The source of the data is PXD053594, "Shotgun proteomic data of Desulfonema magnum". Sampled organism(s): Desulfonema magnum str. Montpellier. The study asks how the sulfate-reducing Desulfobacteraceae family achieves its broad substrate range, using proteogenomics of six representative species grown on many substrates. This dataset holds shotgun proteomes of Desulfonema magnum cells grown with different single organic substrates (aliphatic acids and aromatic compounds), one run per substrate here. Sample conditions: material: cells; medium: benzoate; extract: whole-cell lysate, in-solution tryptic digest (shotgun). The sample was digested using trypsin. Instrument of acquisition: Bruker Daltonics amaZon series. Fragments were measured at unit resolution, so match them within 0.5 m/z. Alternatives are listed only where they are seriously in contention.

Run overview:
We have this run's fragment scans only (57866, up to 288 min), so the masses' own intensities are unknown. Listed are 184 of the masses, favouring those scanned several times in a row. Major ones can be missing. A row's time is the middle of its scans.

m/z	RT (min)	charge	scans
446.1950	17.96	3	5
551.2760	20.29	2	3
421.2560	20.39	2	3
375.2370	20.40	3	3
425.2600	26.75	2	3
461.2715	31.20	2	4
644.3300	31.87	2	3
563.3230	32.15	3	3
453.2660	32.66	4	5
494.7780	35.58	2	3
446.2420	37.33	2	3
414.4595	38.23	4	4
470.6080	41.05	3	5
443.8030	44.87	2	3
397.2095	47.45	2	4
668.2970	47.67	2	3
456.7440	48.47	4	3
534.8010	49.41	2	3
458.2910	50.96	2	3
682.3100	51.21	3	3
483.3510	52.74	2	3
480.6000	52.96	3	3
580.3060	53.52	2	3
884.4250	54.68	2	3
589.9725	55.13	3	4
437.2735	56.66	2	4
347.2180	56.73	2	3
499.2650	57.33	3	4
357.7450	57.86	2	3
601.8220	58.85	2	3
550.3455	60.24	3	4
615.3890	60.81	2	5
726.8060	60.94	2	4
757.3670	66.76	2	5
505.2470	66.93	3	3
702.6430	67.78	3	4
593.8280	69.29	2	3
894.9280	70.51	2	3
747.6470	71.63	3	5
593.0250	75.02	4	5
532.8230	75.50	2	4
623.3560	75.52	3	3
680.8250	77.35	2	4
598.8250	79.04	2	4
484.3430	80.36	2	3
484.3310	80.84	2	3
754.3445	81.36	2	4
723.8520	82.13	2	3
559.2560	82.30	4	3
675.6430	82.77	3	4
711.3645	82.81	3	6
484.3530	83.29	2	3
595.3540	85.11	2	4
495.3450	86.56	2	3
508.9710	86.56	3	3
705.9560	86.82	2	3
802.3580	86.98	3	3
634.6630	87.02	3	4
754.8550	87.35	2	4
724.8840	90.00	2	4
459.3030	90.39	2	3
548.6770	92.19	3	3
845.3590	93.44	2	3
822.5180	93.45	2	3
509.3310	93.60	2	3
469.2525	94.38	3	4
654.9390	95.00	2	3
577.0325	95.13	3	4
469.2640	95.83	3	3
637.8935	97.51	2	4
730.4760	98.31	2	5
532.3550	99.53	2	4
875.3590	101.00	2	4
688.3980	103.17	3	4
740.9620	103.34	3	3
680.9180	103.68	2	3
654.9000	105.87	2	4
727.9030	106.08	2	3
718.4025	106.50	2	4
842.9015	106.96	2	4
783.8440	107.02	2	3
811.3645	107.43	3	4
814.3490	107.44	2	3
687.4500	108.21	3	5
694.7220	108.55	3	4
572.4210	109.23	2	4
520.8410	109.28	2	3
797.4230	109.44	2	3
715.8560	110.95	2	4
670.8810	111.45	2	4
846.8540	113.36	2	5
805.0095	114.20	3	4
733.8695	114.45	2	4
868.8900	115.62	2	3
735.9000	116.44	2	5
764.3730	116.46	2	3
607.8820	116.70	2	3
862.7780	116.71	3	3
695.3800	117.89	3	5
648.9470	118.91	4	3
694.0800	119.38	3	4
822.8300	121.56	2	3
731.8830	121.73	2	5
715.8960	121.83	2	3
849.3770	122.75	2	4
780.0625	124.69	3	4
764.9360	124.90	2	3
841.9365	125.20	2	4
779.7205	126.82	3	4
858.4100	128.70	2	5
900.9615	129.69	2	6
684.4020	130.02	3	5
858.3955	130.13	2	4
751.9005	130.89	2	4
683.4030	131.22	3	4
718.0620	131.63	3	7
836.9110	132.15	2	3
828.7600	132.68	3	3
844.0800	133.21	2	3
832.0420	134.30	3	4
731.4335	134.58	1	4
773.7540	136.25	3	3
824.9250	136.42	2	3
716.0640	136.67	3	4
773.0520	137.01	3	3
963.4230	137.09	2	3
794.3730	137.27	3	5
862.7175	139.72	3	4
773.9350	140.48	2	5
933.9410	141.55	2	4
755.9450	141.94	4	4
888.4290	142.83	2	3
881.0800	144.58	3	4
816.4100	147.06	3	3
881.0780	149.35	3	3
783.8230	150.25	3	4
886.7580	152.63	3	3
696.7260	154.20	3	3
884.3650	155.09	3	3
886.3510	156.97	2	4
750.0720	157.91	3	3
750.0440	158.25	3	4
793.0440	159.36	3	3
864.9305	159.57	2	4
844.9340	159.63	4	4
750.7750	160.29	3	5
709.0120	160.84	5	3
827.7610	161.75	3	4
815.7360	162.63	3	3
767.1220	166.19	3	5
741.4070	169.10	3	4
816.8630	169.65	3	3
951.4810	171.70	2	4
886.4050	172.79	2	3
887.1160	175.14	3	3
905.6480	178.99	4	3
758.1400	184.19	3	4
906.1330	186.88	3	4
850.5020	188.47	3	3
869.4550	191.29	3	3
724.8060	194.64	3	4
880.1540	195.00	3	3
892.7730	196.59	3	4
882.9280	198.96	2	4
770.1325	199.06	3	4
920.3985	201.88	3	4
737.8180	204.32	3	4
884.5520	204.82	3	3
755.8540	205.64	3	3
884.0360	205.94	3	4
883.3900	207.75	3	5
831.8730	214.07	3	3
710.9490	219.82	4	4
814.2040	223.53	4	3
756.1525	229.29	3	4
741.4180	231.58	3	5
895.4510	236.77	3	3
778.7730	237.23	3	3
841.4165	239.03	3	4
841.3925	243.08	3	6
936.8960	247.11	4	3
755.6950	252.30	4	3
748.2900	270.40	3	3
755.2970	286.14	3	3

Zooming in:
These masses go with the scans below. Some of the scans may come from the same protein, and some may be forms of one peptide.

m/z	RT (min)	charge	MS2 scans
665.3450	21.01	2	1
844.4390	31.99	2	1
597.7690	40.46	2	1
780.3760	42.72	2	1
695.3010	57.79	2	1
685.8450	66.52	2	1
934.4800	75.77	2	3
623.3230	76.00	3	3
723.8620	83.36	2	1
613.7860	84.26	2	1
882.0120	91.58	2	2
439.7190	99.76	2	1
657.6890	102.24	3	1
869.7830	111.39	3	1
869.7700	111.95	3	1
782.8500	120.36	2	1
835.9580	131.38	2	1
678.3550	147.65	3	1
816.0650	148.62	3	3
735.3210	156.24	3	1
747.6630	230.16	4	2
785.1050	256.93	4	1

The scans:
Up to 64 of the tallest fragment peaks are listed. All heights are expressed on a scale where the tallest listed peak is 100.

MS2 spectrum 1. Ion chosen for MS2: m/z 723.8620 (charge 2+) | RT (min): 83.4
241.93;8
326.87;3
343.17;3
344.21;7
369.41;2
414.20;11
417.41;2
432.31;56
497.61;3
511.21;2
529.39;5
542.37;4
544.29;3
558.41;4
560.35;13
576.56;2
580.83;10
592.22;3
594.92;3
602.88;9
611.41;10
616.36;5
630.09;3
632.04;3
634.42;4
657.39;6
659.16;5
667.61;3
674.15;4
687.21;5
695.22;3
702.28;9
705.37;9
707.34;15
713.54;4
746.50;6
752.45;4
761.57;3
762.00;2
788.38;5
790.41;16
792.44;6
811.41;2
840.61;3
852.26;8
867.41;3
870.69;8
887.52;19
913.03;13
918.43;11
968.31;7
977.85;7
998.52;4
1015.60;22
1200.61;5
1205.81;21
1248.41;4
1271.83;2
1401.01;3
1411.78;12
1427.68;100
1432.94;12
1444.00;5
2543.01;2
Fragment ions:
b3	343.17
y4-H2O	414.20
y4	432.31
b4-H2O	511.21
b4	529.39
y5-H2O	542.37
y5	560.35
b5	657.39
y11²⁺	667.61
b6	788.38
y7	790.41
b7-NH3	870.69
b7	887.52
y8	918.43
b8-NH3	998.52
b8	1015.60
y10	1205.81
Interpretation: IQTWQMVQPTSK
Confidence in the match: almost certain, 99%
Lower-ranked matches: n/a

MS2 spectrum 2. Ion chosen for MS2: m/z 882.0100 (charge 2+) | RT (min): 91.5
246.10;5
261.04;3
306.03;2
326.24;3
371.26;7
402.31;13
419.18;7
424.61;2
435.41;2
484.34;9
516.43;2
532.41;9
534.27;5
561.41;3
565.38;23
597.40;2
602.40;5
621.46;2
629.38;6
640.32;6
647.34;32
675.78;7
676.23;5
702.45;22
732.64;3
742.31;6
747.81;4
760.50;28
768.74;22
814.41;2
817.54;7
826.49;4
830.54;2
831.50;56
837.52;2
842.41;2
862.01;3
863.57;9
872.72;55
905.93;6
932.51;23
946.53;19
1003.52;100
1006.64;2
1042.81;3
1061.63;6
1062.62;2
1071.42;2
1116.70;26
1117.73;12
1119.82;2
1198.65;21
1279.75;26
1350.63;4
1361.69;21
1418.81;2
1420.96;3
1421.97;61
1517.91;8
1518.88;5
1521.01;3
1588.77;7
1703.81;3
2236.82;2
Fragment ions:
b4-NH3	326.24
y5-H2O	629.38
y5	647.34
y6	760.50
y7-NH3	814.41
y7	831.50
p-H2O²⁺	872.72
b10	932.51
b11	1003.52
b12	1116.70
b12 iso1	1117.73
b13-NH3	1198.65
b16	1588.77
Interpretation: GLATAIYGNAAIVM(+15.99)LIR
Confidence in the match: less likely, 30%
Lower-ranked matches: n/a

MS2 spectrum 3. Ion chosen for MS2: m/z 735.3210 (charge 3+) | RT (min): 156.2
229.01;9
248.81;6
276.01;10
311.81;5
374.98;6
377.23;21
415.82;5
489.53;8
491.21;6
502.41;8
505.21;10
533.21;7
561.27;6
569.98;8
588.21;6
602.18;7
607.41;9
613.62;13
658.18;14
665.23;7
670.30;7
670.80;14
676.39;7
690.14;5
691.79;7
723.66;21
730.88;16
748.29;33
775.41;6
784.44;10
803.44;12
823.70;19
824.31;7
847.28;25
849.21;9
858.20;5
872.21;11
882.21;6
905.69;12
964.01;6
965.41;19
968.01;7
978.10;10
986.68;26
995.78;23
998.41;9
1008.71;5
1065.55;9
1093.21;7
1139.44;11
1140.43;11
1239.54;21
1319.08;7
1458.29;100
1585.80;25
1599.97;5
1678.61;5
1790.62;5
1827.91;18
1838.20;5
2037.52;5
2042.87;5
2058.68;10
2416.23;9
Fragment ions:
y2	276.01
y3	377.23
b4	491.21
y4	505.21
y9²⁺	533.21
b10-H2O²⁺	561.27
b5-NH3	588.21
y5-H2O	602.18
b11²⁺	613.62
b6-H2O	658.18
b12-H2O²⁺	670.30
b6	676.39
y12²⁺	691.79
y6	748.29
y7	847.28
b16-H2O²⁺	905.69
b17²⁺	965.41
y17-H2O²⁺	986.68
y17²⁺	995.78
y9	1065.55
b10	1139.44
b16	1827.91
Interpretation: TLFENAFNAMSMVQDQTEK
Confidence in the match: almost certain, 99%
Lower-ranked matches: n/a

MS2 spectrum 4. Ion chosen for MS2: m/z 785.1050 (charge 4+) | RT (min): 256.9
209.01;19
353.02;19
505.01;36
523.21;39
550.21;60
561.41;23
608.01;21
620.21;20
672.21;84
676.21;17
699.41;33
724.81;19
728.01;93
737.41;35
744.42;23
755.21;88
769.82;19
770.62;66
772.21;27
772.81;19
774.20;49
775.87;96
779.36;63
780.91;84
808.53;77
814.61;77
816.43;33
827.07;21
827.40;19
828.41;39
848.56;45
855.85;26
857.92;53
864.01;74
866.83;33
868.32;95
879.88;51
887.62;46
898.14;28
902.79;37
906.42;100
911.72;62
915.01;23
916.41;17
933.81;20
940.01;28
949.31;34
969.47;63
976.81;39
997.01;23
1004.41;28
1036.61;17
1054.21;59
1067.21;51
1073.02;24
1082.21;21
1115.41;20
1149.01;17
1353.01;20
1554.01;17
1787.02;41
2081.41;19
Fragment ions: nothing assigned
Interpretation: no peptide assigned

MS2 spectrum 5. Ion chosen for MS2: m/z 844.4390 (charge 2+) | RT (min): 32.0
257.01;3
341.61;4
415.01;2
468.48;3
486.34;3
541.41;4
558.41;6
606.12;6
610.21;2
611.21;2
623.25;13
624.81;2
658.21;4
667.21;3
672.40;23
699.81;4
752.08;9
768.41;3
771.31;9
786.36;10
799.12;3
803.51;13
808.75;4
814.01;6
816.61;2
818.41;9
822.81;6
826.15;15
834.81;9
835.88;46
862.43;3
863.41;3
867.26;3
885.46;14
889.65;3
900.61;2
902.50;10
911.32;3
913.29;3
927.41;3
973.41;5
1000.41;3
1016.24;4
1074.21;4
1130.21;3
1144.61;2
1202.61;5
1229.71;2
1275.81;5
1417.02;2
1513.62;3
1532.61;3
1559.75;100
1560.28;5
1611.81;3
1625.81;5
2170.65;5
Fragment ions:
b6	486.34
y5-NH3	541.41
y5	558.41
b7	623.25
y7	672.40
y15²⁺	752.08
b8-H2O	768.41
y16-H2O²⁺	771.31
b8	786.36
y8	803.51
b9	885.46
y9	902.50
y11	1202.61
b16	1513.62
y16	1559.75
Interpretation: KGSAAAHYVMGGPTANR
Confidence in the match: almost certain, 99%
Lower-ranked matches: n/a

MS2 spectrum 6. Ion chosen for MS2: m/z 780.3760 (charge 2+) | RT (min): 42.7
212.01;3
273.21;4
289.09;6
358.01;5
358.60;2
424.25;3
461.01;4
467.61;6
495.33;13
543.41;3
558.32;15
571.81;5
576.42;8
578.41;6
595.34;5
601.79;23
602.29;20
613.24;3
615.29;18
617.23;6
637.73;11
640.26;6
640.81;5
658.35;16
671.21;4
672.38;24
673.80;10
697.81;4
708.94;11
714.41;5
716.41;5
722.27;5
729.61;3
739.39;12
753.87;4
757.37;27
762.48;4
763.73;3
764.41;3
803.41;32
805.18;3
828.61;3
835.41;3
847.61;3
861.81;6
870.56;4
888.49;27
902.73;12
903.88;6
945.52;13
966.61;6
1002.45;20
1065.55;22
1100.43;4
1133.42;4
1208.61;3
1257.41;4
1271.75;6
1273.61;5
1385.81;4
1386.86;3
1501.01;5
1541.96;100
Compared with scan 5, the neutral mass is about 128.13 Da lighter. Shared peaks include scan 5's y5, y7 and y8. Moved by the same mass: that scan's b7 to 495.33 (b6 here), b8 to 658.35 (b7 here), b9 to 757.37 (b8 here), b16 to 1385.81 (b15 here).
Fragment ions:
y2	289.09
b6	495.33
y5	558.32
y11²⁺	601.79
y6	615.29
y12²⁺	637.73
b7-H2O	640.26
b7	658.35
y7	672.38
b8-H2O	739.39
b8	757.37
y8	803.41
b9-H2O	870.56
b9	888.49
b10	945.52
b11	1002.45
y10	1065.55
b14	1271.75
y12	1273.61
b15	1385.81
b15 iso1	1386.86
Interpretation: GSAAAHYVMGGPTANR
Confidence in the match: almost certain, 99%
Lower-ranked matches: n/a

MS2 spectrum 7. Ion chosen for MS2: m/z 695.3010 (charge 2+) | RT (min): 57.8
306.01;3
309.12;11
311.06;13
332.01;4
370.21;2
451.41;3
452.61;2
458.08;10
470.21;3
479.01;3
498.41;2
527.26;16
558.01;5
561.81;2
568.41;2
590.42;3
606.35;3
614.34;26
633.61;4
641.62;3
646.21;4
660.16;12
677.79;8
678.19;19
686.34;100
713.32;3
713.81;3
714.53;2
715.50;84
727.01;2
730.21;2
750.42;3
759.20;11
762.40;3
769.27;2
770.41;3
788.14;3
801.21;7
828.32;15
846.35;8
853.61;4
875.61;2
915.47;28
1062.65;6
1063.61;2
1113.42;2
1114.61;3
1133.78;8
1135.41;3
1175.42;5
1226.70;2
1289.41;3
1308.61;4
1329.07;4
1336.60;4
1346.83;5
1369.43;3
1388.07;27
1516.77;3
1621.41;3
Fragment ions:
b3-NH3	311.06
b4-NH3 or y8²⁺	458.08
y3	470.21
y4	527.26
y5	614.34
b6-NH3	660.16
p-H2O²⁺	686.34
y6	713.32
y7	828.32
b8-NH3	846.35
y8	915.47
Interpretation: QQAFSDVSGC(+57.02)YK
Confidence in the match: almost certain, 99%
Lower-ranked matches: n/a

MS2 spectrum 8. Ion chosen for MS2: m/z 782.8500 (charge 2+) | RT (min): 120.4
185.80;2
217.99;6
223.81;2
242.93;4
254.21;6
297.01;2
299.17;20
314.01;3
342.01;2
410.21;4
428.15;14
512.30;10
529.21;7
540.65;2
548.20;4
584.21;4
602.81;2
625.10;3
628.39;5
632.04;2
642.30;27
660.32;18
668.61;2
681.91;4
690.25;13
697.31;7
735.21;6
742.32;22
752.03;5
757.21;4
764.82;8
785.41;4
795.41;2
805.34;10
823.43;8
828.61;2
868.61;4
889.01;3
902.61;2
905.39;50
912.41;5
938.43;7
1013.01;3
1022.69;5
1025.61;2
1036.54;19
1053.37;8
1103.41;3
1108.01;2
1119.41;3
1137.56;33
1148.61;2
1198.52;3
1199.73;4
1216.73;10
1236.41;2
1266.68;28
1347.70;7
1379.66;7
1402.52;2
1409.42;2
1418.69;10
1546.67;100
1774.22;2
Fragment ions:
y2	217.99
b3	299.17
b4-H2O	410.21
b4	428.15
y4 or b5-NH3	512.30
b5	529.21
b6-H2O	642.30
b6	660.32
y11²⁺	690.25
y6	742.32
a7	795.41
b7-H2O	805.34
b7	823.43
y7	905.39
b8	938.43
a9	1025.61
y8	1036.54
b9	1053.37
y9-H2O	1119.41
y9	1137.56
b10-H2O	1198.52
b10	1216.73
y10	1266.68
b11	1347.70
y11	1379.66
b12	1418.69
Interpretation: NALETMYDDYMAK
Confidence in the match: almost certain, 99%
Lower-ranked matches: n/a

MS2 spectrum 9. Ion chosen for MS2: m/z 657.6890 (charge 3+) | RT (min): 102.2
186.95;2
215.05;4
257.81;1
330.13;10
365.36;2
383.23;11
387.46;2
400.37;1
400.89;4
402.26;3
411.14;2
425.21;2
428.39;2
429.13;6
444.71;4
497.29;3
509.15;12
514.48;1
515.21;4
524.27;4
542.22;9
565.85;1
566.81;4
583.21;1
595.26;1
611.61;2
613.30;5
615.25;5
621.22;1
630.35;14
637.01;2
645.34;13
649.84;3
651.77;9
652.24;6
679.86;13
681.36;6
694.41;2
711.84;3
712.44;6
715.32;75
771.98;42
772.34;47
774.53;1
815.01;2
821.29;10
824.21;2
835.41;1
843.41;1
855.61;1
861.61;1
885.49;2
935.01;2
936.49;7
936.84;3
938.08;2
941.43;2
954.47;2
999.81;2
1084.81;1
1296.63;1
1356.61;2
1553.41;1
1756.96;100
Fragment ions:
a2	186.95
b2	215.05
b3	330.13
b4-H2O	411.14
b4	429.13
y8²⁺	444.71
y9²⁺	509.15
y14³⁺	515.21
b5-H2O	524.27
b5 or b10²⁺	542.22
b6	613.30
y11²⁺	630.35
y6	645.34
p-H2O³⁺	651.77
y12²⁺	679.86
b7-H2O	694.41
y13²⁺	715.32
y14²⁺	772.34
y15²⁺ or b15²⁺	821.29
b9	954.47
y16	1756.96
Interpretation: VDDVIAVEIEDKPGC(+57.02)LAK
Confidence in the match: almost certain, 99%
Lower-ranked matches: n/a

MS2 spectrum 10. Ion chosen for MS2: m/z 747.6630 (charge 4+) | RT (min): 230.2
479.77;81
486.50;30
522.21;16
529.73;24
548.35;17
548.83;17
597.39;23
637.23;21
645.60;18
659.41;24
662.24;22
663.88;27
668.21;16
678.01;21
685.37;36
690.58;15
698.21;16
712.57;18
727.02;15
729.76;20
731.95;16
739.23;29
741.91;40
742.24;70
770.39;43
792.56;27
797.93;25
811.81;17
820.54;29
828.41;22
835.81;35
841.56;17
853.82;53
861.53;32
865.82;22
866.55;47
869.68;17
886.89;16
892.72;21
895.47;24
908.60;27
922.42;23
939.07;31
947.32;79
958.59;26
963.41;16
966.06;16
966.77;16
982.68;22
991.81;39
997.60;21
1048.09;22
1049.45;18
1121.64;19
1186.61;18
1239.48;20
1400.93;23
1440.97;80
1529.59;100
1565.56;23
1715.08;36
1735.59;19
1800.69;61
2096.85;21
Fragment ions:
y8²⁺	479.77
y4	486.50
b6	597.39
y6-H2O	712.57
b14²⁺	729.76
a9	841.56
y7	861.53
y15²⁺	865.82
b9	869.68
b17²⁺	908.60
y16²⁺	947.32
y8	958.59
b18²⁺	966.06
b10	982.68
y13	1529.59
b16	1715.08
Interpretation: AELLGLGQSLIYSIQQTDVPMMLVVLR
Confidence in the match: highly likely, 90%
Lower-ranked matches: n/a

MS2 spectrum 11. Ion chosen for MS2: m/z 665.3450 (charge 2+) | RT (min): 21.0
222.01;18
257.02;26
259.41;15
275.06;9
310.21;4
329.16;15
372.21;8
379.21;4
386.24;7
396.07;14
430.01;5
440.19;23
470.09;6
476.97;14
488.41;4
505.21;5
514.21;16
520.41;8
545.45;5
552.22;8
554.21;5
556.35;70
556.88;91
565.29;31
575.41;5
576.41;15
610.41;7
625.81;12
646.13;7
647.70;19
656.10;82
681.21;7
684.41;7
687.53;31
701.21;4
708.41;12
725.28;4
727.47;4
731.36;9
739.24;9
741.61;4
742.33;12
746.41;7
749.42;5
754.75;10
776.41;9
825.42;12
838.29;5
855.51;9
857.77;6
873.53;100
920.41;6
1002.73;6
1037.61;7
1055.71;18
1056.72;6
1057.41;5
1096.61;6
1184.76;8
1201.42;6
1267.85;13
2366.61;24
Fragment ions:
y2-H2O	257.02
y2	275.06
b3	329.16
y3-H2O	386.24
b4-NH3	440.19
y4-NH3	488.41
y4	505.21
b5	554.21
y10-H2O²⁺	556.35
y10²⁺	565.29
y5	576.41
p-H2O²⁺	656.10
b7	754.75
y7	776.41
b8	825.42
y8-H2O	855.51
y8	873.53
b10-H2O	1037.61
b10	1055.71
b10 iso1	1056.72
Interpretation: AEQKPLSATEQK
Confidence in the match: almost certain, 99%
Lower-ranked matches: n/a

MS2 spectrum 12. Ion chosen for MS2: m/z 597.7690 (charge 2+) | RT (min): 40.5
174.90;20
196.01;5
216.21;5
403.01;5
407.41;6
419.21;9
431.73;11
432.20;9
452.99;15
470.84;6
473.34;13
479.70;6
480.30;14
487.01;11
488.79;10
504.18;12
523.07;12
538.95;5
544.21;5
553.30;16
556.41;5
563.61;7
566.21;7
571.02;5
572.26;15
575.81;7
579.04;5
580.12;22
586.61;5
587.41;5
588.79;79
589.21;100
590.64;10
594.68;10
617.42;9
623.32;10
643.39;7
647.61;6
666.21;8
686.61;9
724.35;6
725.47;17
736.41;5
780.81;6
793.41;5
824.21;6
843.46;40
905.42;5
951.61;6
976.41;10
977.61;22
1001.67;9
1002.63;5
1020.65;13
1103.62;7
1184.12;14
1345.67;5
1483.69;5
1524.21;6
Fragment ions:
y1	174.90
y3 or b4-H2O	452.99
y8-H2O²⁺	479.70
y8²⁺	488.79
a5	544.21
y9-H2O²⁺	553.30
b5	572.26
p-H2O²⁺	589.21
y5	623.32
b6	643.39
y7-H2O	843.46
b8	905.42
y8	976.41
b9	1020.65
Interpretation: AFDHTAVYDR
Confidence in the match: almost certain, 99%
Lower-ranked matches: n/a

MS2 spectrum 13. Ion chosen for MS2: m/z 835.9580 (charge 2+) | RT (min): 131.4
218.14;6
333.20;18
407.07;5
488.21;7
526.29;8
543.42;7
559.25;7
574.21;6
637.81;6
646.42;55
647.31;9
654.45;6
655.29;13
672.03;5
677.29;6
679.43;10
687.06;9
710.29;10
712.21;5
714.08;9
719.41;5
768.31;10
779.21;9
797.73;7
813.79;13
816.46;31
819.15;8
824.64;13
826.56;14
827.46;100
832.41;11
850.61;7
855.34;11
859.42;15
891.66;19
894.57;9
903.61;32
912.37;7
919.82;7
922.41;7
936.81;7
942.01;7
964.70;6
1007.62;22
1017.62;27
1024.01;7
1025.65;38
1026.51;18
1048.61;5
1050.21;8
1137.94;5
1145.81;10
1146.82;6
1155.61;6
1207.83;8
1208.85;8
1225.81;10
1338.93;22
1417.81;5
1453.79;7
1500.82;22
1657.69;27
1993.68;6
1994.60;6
Fragment ions:
y2	218.14
y3	333.20
b5	526.29
y5	559.25
y6	646.42
y6 iso1	647.31
b6	654.45
b7	768.31
y8	816.46
b8	855.34
b9-H2O	894.57
y9	903.61
b9	912.37
b10-H2O	1007.62
y10	1017.62
b10	1025.65
b10 iso1	1026.51
y11	1145.81
y11 iso1	1146.82
b12-H2O	1207.83
b12-NH3	1208.85
b12	1225.81
b13	1338.93
b14	1453.79
y14	1500.82
Interpretation: AVEILQNSGISILDAK
Confidence in the match: almost certain, 99%
Lower-ranked matches: n/a

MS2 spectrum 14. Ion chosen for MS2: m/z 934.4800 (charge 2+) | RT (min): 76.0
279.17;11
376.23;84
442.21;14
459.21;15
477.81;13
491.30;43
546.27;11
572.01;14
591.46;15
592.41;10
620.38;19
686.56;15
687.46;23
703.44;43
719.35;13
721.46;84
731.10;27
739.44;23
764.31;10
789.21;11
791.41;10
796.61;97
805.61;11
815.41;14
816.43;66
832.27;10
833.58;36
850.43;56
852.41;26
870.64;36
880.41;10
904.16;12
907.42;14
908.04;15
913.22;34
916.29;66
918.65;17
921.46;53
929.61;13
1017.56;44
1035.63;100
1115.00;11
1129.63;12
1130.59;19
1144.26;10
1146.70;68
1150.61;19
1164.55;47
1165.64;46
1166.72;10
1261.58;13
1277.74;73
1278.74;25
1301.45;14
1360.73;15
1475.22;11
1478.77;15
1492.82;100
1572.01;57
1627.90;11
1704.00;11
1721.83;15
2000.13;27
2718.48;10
Fragment ions:
y3	376.23
y4	491.30
b5	591.46
y5	620.38
b6-H2O	686.56
b6-NH3	687.46
y6-H2O	703.44
y6	721.46
y13²⁺	739.44
y14²⁺	796.61
a7	805.61
b7-H2O	815.41
b7-NH3	816.43
b7	833.58
y7	850.43
y8	921.46
b8-H2O	929.61
y9	1035.63
b10-H2O	1129.63
b10-NH3	1130.59
y10	1164.55
y11	1277.74
y11 iso1	1278.74
b12-NH3	1360.73
b13	1492.82
b15-H2O	1704.00
b15	1721.83
Interpretation: LYNSLLENAETEDTKK
Confidence in the match: almost certain, 99%
Lower-ranked matches: n/a

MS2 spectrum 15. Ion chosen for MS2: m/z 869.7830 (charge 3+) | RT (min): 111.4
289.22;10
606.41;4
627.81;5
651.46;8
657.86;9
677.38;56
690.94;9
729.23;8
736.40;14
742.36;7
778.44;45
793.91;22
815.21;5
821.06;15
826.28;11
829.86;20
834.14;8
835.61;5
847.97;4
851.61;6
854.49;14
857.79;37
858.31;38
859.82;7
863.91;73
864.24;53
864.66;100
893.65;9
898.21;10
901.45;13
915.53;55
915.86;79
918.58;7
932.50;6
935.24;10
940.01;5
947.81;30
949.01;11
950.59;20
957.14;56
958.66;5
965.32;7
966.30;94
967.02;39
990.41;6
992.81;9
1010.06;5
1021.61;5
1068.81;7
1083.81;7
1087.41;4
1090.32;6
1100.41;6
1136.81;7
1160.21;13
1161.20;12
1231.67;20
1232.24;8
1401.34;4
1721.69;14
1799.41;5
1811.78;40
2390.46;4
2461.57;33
Fragment ions:
y3	289.22
y6	677.38
b14²⁺	736.40
y7	778.44
b15²⁺	793.91
b16²⁺	829.86
b18²⁺	915.86
y9-H2O	932.50
y9	950.59
b19-H2O²⁺	957.14
b19²⁺	966.30
y10	1021.61
y11	1136.81
b22²⁺ or y23-H2O²⁺	1160.21
b23	2390.46
b24	2461.57
Interpretation: NRGDVPLEHLAVVADAATTPYQAAK
Confidence in the match: highly likely, 90%
Lower-ranked matches: n/a

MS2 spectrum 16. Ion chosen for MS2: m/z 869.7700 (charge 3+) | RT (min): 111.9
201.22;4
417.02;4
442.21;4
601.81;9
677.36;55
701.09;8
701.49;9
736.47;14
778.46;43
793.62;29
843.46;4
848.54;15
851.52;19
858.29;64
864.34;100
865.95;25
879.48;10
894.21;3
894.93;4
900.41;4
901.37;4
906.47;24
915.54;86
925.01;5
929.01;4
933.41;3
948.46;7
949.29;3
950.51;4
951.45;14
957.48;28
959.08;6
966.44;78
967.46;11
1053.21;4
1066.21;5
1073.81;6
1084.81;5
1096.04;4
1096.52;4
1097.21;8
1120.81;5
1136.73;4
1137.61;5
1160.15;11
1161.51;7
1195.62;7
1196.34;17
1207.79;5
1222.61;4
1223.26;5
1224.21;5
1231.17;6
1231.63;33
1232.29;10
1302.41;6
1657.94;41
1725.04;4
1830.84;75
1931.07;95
The same precursor as scan 15. The peaks in common include scan 15's b14²⁺, b18²⁺, b19²⁺, y6, y7, y9 and y11.
Fragment ions:
y2-NH3	201.22
b11²⁺	601.81
y6	677.36
b13²⁺	701.09
b14²⁺	736.47
y7	778.46
y8	879.48
b18-H2O²⁺	906.47
b18²⁺	915.54
y9	950.51
b19-H2O²⁺ or b19-NH3²⁺	957.48
b19²⁺	966.44
b21²⁺	1096.04
y11	1136.73
b22²⁺ or y23-H2O²⁺	1160.15
b23²⁺	1195.62
y12	1207.79
b24²⁺	1231.17
b16	1657.94
b19	1931.07
Interpretation: NRGDVPLEHLAVVADAATTPYQAAK
Confidence in the match: almost certain, 99%
Lower-ranked matches: n/a

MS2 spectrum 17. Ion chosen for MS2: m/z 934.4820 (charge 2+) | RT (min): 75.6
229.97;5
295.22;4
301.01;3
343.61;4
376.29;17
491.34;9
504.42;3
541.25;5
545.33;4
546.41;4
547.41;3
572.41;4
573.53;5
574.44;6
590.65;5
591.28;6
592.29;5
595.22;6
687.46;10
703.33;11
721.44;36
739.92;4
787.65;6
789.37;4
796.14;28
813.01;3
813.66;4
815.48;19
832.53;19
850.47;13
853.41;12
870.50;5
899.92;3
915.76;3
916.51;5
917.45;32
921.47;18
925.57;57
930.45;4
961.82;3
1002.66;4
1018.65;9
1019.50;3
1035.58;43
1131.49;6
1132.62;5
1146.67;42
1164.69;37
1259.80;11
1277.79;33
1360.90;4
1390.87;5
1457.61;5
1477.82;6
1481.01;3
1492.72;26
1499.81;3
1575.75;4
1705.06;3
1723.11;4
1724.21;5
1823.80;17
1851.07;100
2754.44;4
The same precursor as scan 14 and at about the same time. Recurring here: scan 14's y3, y4, y6, y7, y8, y9, y10 and y11.
Fragment ions:
y3	376.29
y4	491.34
b5-NH3	574.44
b5	591.28
b6-NH3	687.46
y6-H2O	703.33
y6	721.44
y14-H2O²⁺	787.65
b7-H2O	815.48
y7-H2O	832.53
y7	850.47
y8	921.47
p-H2O²⁺	925.57
b8-NH3	930.45
b9	1018.65
b9 iso1	1019.50
y9	1035.58
y10	1164.69
y11-H2O	1259.80
y11	1277.79
y12	1390.87
y13	1477.82
b13	1492.72
b14-H2O	1575.75
Interpretation: LYNSLLENAETEDTKK
Confidence in the match: almost certain, 99%
Lower-ranked matches: n/a

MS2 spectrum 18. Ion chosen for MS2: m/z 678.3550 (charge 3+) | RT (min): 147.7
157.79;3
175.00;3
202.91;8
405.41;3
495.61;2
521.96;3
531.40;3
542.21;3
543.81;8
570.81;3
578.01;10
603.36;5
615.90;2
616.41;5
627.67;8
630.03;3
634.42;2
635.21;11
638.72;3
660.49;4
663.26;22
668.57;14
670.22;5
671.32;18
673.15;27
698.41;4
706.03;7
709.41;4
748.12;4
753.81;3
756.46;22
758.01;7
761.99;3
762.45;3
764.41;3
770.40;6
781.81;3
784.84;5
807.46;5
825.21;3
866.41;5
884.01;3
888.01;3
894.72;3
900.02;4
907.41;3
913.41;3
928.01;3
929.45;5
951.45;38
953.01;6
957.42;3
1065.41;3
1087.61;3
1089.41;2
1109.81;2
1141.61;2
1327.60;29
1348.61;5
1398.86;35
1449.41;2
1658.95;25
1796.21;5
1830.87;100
Fragment ions:
a2	175.00
b2	202.91
b5	521.96
y9²⁺	543.81
b11²⁺	615.90
b6	635.21
y13²⁺	756.46
b9-H2O	929.45
y17²⁺	951.45
y11	1327.60
y12	1398.86
y14	1658.95
y16	1830.87
Interpretation: MAGDFLAQLPWVNEEGKK
Confidence in the match: highly likely, 90%
Lower-ranked matches: n/a

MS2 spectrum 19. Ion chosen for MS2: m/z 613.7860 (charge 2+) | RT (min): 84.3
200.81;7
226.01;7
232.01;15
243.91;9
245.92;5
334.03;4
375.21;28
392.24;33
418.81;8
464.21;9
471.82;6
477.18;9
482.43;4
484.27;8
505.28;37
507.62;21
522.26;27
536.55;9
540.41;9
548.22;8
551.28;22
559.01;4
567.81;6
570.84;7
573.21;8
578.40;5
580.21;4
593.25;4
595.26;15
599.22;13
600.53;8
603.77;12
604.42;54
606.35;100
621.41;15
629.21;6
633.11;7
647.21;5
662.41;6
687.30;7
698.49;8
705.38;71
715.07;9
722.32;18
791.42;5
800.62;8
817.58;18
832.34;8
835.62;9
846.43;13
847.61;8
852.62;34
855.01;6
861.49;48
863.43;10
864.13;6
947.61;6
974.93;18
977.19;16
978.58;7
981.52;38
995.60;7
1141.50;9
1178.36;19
Fragment ions:
b3	375.21
y3	392.24
y8-H2O²⁺	482.43
y4	505.28
b4	522.26
y9²⁺	548.22
a5	593.25
y5	606.35
b5	621.41
y6	705.38
b6	722.32
y7	852.62
b8-NH3	978.58
y8	981.52
b8	995.60
Interpretation: MNEFVTLC(+57.02)GR
Confidence in the match: almost certain, 99%
Lower-ranked matches: n/a

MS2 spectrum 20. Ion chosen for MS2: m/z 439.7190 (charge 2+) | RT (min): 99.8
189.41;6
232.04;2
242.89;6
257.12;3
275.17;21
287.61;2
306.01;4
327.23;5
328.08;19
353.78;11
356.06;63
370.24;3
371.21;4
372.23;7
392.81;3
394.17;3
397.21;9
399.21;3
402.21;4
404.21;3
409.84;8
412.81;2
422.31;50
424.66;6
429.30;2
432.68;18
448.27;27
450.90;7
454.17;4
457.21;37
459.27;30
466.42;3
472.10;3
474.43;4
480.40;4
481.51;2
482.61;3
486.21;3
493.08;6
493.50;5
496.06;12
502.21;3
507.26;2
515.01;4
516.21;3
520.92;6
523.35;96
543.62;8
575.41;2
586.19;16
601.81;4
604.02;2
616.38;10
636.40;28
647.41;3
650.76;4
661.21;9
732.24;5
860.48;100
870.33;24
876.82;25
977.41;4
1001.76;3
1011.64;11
Fragment ions:
y2-H2O	257.12
y2	275.17
a3	328.08
b3	356.06
y3-H2O	404.21
y3	422.31
b4	457.21
y4	523.35
b5-H2O	586.19
y5	636.40
Interpretation: (-17.03)-QMITFQK
Confidence in the match: more likely than not, 75%
Lower-ranked matches: n/a

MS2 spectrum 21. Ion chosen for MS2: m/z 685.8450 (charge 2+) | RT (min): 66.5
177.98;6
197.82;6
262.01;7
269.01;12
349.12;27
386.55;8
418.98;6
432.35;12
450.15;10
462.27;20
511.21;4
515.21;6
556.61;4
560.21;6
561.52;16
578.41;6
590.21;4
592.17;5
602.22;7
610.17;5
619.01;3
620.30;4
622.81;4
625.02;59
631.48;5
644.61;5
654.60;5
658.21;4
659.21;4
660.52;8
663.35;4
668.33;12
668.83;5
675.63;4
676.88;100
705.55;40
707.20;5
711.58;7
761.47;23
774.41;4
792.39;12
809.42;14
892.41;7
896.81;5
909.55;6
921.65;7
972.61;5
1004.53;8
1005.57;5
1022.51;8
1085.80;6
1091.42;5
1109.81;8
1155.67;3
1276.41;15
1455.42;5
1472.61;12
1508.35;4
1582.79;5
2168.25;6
Fragment ions:
y2	262.01
b4-H2O	269.01
y3	349.12
b5-H2O	432.35
b5	450.15
y4	462.27
y5	561.52
y10²⁺	578.41
b6-H2O	592.17
b6	610.17
y6	660.52
p-H2O²⁺	676.88
y7	761.47
b8-H2O	792.39
b9-NH3	892.41
b9	909.55
y8	921.65
b10-H2O	1004.53
b10-H2O iso1	1005.57
b10	1022.51
b11-H2O	1091.42
b11	1109.81
y10	1155.67
Interpretation: GGTAYC(+57.02)TVVISDK
Confidence in the match: almost certain, 99%
Lower-ranked matches: n/a

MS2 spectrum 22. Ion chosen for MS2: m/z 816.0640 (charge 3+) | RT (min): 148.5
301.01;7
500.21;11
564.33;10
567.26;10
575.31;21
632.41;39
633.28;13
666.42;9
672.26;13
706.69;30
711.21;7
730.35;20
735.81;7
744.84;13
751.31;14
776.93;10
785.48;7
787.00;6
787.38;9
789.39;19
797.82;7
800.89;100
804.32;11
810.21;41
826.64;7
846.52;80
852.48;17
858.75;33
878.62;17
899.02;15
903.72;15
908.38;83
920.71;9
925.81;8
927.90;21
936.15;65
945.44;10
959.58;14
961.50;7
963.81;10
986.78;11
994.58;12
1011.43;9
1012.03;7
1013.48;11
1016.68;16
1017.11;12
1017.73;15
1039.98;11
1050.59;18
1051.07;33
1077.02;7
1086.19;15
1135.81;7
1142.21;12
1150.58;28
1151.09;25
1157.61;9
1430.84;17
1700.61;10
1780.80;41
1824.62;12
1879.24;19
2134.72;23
Fragment ions:
b9²⁺	564.33
b5	567.26
y5	575.31
y6	632.41
y6 iso1	633.28
b6	666.42
b11²⁺	672.26
b13²⁺	744.84
y15²⁺	797.82
b14²⁺	800.89
p-H2O³⁺	810.21
y8	846.52
b7	852.48
b15²⁺	858.75
b16-H2O²⁺	899.02
b16²⁺	908.38
b17-H2O²⁺ or b17-NH3²⁺	927.90
b17²⁺	936.15
y9	959.58
y10	1016.68
b19²⁺	1050.59
b20-H2O²⁺	1077.02
b20²⁺	1086.19
b21²⁺	1150.58
b12	1430.84
y16	1780.80
Interpretation: DRVPVVWFQDTSGIDVGDIAEK
Confidence in the match: almost certain, 99%
Lower-ranked matches: n/a

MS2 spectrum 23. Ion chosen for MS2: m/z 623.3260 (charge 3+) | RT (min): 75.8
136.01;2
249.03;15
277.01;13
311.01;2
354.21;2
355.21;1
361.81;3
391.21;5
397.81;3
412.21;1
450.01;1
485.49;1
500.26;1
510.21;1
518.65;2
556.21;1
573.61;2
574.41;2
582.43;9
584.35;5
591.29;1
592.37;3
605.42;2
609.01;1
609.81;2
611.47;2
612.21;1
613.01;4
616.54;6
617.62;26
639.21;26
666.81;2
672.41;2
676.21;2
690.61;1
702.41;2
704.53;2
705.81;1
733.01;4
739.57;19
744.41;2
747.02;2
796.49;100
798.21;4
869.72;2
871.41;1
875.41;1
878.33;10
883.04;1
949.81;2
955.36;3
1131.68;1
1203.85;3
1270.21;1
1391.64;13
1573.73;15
Fragment ions:
a2	249.03
b2	277.01
b3	391.21
y9²⁺	518.65
y10²⁺	582.43
p-H2O³⁺	617.62
y11²⁺	639.21
b6	704.53
y13²⁺	739.57
b13²⁺	747.02
y14²⁺	796.49
y15²⁺	878.33
y14-H2O	1573.73
Interpretation: LYNSLLENAETEDTKK
Confidence in the match: highly likely, 90%
Lower-ranked matches: n/a

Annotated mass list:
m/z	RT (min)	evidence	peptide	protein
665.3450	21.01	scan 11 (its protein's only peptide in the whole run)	AEQKPLSATEQK	recA (rests on one peptide)
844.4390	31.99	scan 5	KGSAAAHYVMGGPTANR	gcdA
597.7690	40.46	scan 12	AFDHTAVYDR	MGS domain-containing protein (A0A975GKL2)
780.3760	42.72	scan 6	GSAAAHYVMGGPTANR	gcdA
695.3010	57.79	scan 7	QQAFSDVSGC(+57.02)YK	MGS domain-containing protein (A0A975GKL2)
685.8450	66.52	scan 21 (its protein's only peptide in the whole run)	GGTAYC(+57.02)TVVISDK	korC (rests on one peptide)
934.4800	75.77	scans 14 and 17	LYNSLLENAETEDTKK	Rubrerythrin domain-containing protein (A0A975BQ45)
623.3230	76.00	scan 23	LYNSLLENAETEDTKK	Rubrerythrin domain-containing protein (A0A975BQ45)
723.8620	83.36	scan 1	IQTWQMVQPTSK	had
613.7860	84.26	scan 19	MNEFVTLC(+57.02)GR	gcdA
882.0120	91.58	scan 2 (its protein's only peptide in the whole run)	GLATAIYGNAAIVM(+15.99)LIR (only a guess)	cheD, if the peptide is right (rests on one peptide)
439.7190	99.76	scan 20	(-17.03)-QMITFQK (uncertain)	Phasin domain-containing protein (A0A975GPD3), if the peptide is right
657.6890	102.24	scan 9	VDDVIAVEIEDKPGC(+57.02)LAK	ACT domain-containing protein (A0A975BJN9)
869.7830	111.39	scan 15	NRGDVPLEHLAVVADAATTPYQAAK	had
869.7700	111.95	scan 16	NRGDVPLEHLAVVADAATTPYQAAK	had
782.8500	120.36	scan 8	NALETMYDDYMAK	Rubrerythrin domain-containing protein (A0A975BQ45)
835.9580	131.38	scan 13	AVEILQNSGISILDAK	ACT domain-containing protein (A0A975BJN9)
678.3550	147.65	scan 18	MAGDFLAQLPWVNEEGKK	Phasin domain-containing protein (A0A975GPD3)
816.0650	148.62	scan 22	DRVPVVWFQDTSGIDVGDIAEK	gcdA
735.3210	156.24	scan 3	TLFENAFNAMSMVQDQTEK	Phasin domain-containing protein (A0A975GPD3)
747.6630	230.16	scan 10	AELLGLGQSLIYSIQQTDVPMMLVVLR	gcdA
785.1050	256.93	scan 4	unlabelled	-

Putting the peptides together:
- Scans 1, 15 and 16: 2 peptides of alcohol dehydrogenase (had, A0A975GQ62). These scans cover residues 7-18 and 150-174 of its 367 residues.
- Scans 3 and 18: 2 peptides of Phasin domain-containing protein (dnm_047690, A0A975GPD3). These scans cover residues 17-53 of its 87 residues. Scan 20 may belong here too.
- Scans 5, 6, 10, 19 and 22: 5 peptides of Glutaconyl-CoA decarboxylase, subunit alpha (gcdA, A0A975BV09). These scans cover residues 392-467 of its 577 residues.
- Scans 7 and 12: 2 peptides of MGS domain-containing protein (dnm_008570, A0A975GKL2). These scans cover residues 196-205 and 213-224 of its 225 residues.
- Scans 8, 14, 17 and 23: 2 peptides of Rubrerythrin domain-containing protein (dnm_056420, A0A975BQ45). These scans cover residues 111-126 and 140-152 of its 155 residues.
- Scans 9 and 13: 2 peptides of ACT domain-containing protein (dnm_025920, A0A975BJN9). These scans cover residues 69-86 and 124-139 of its 148 residues.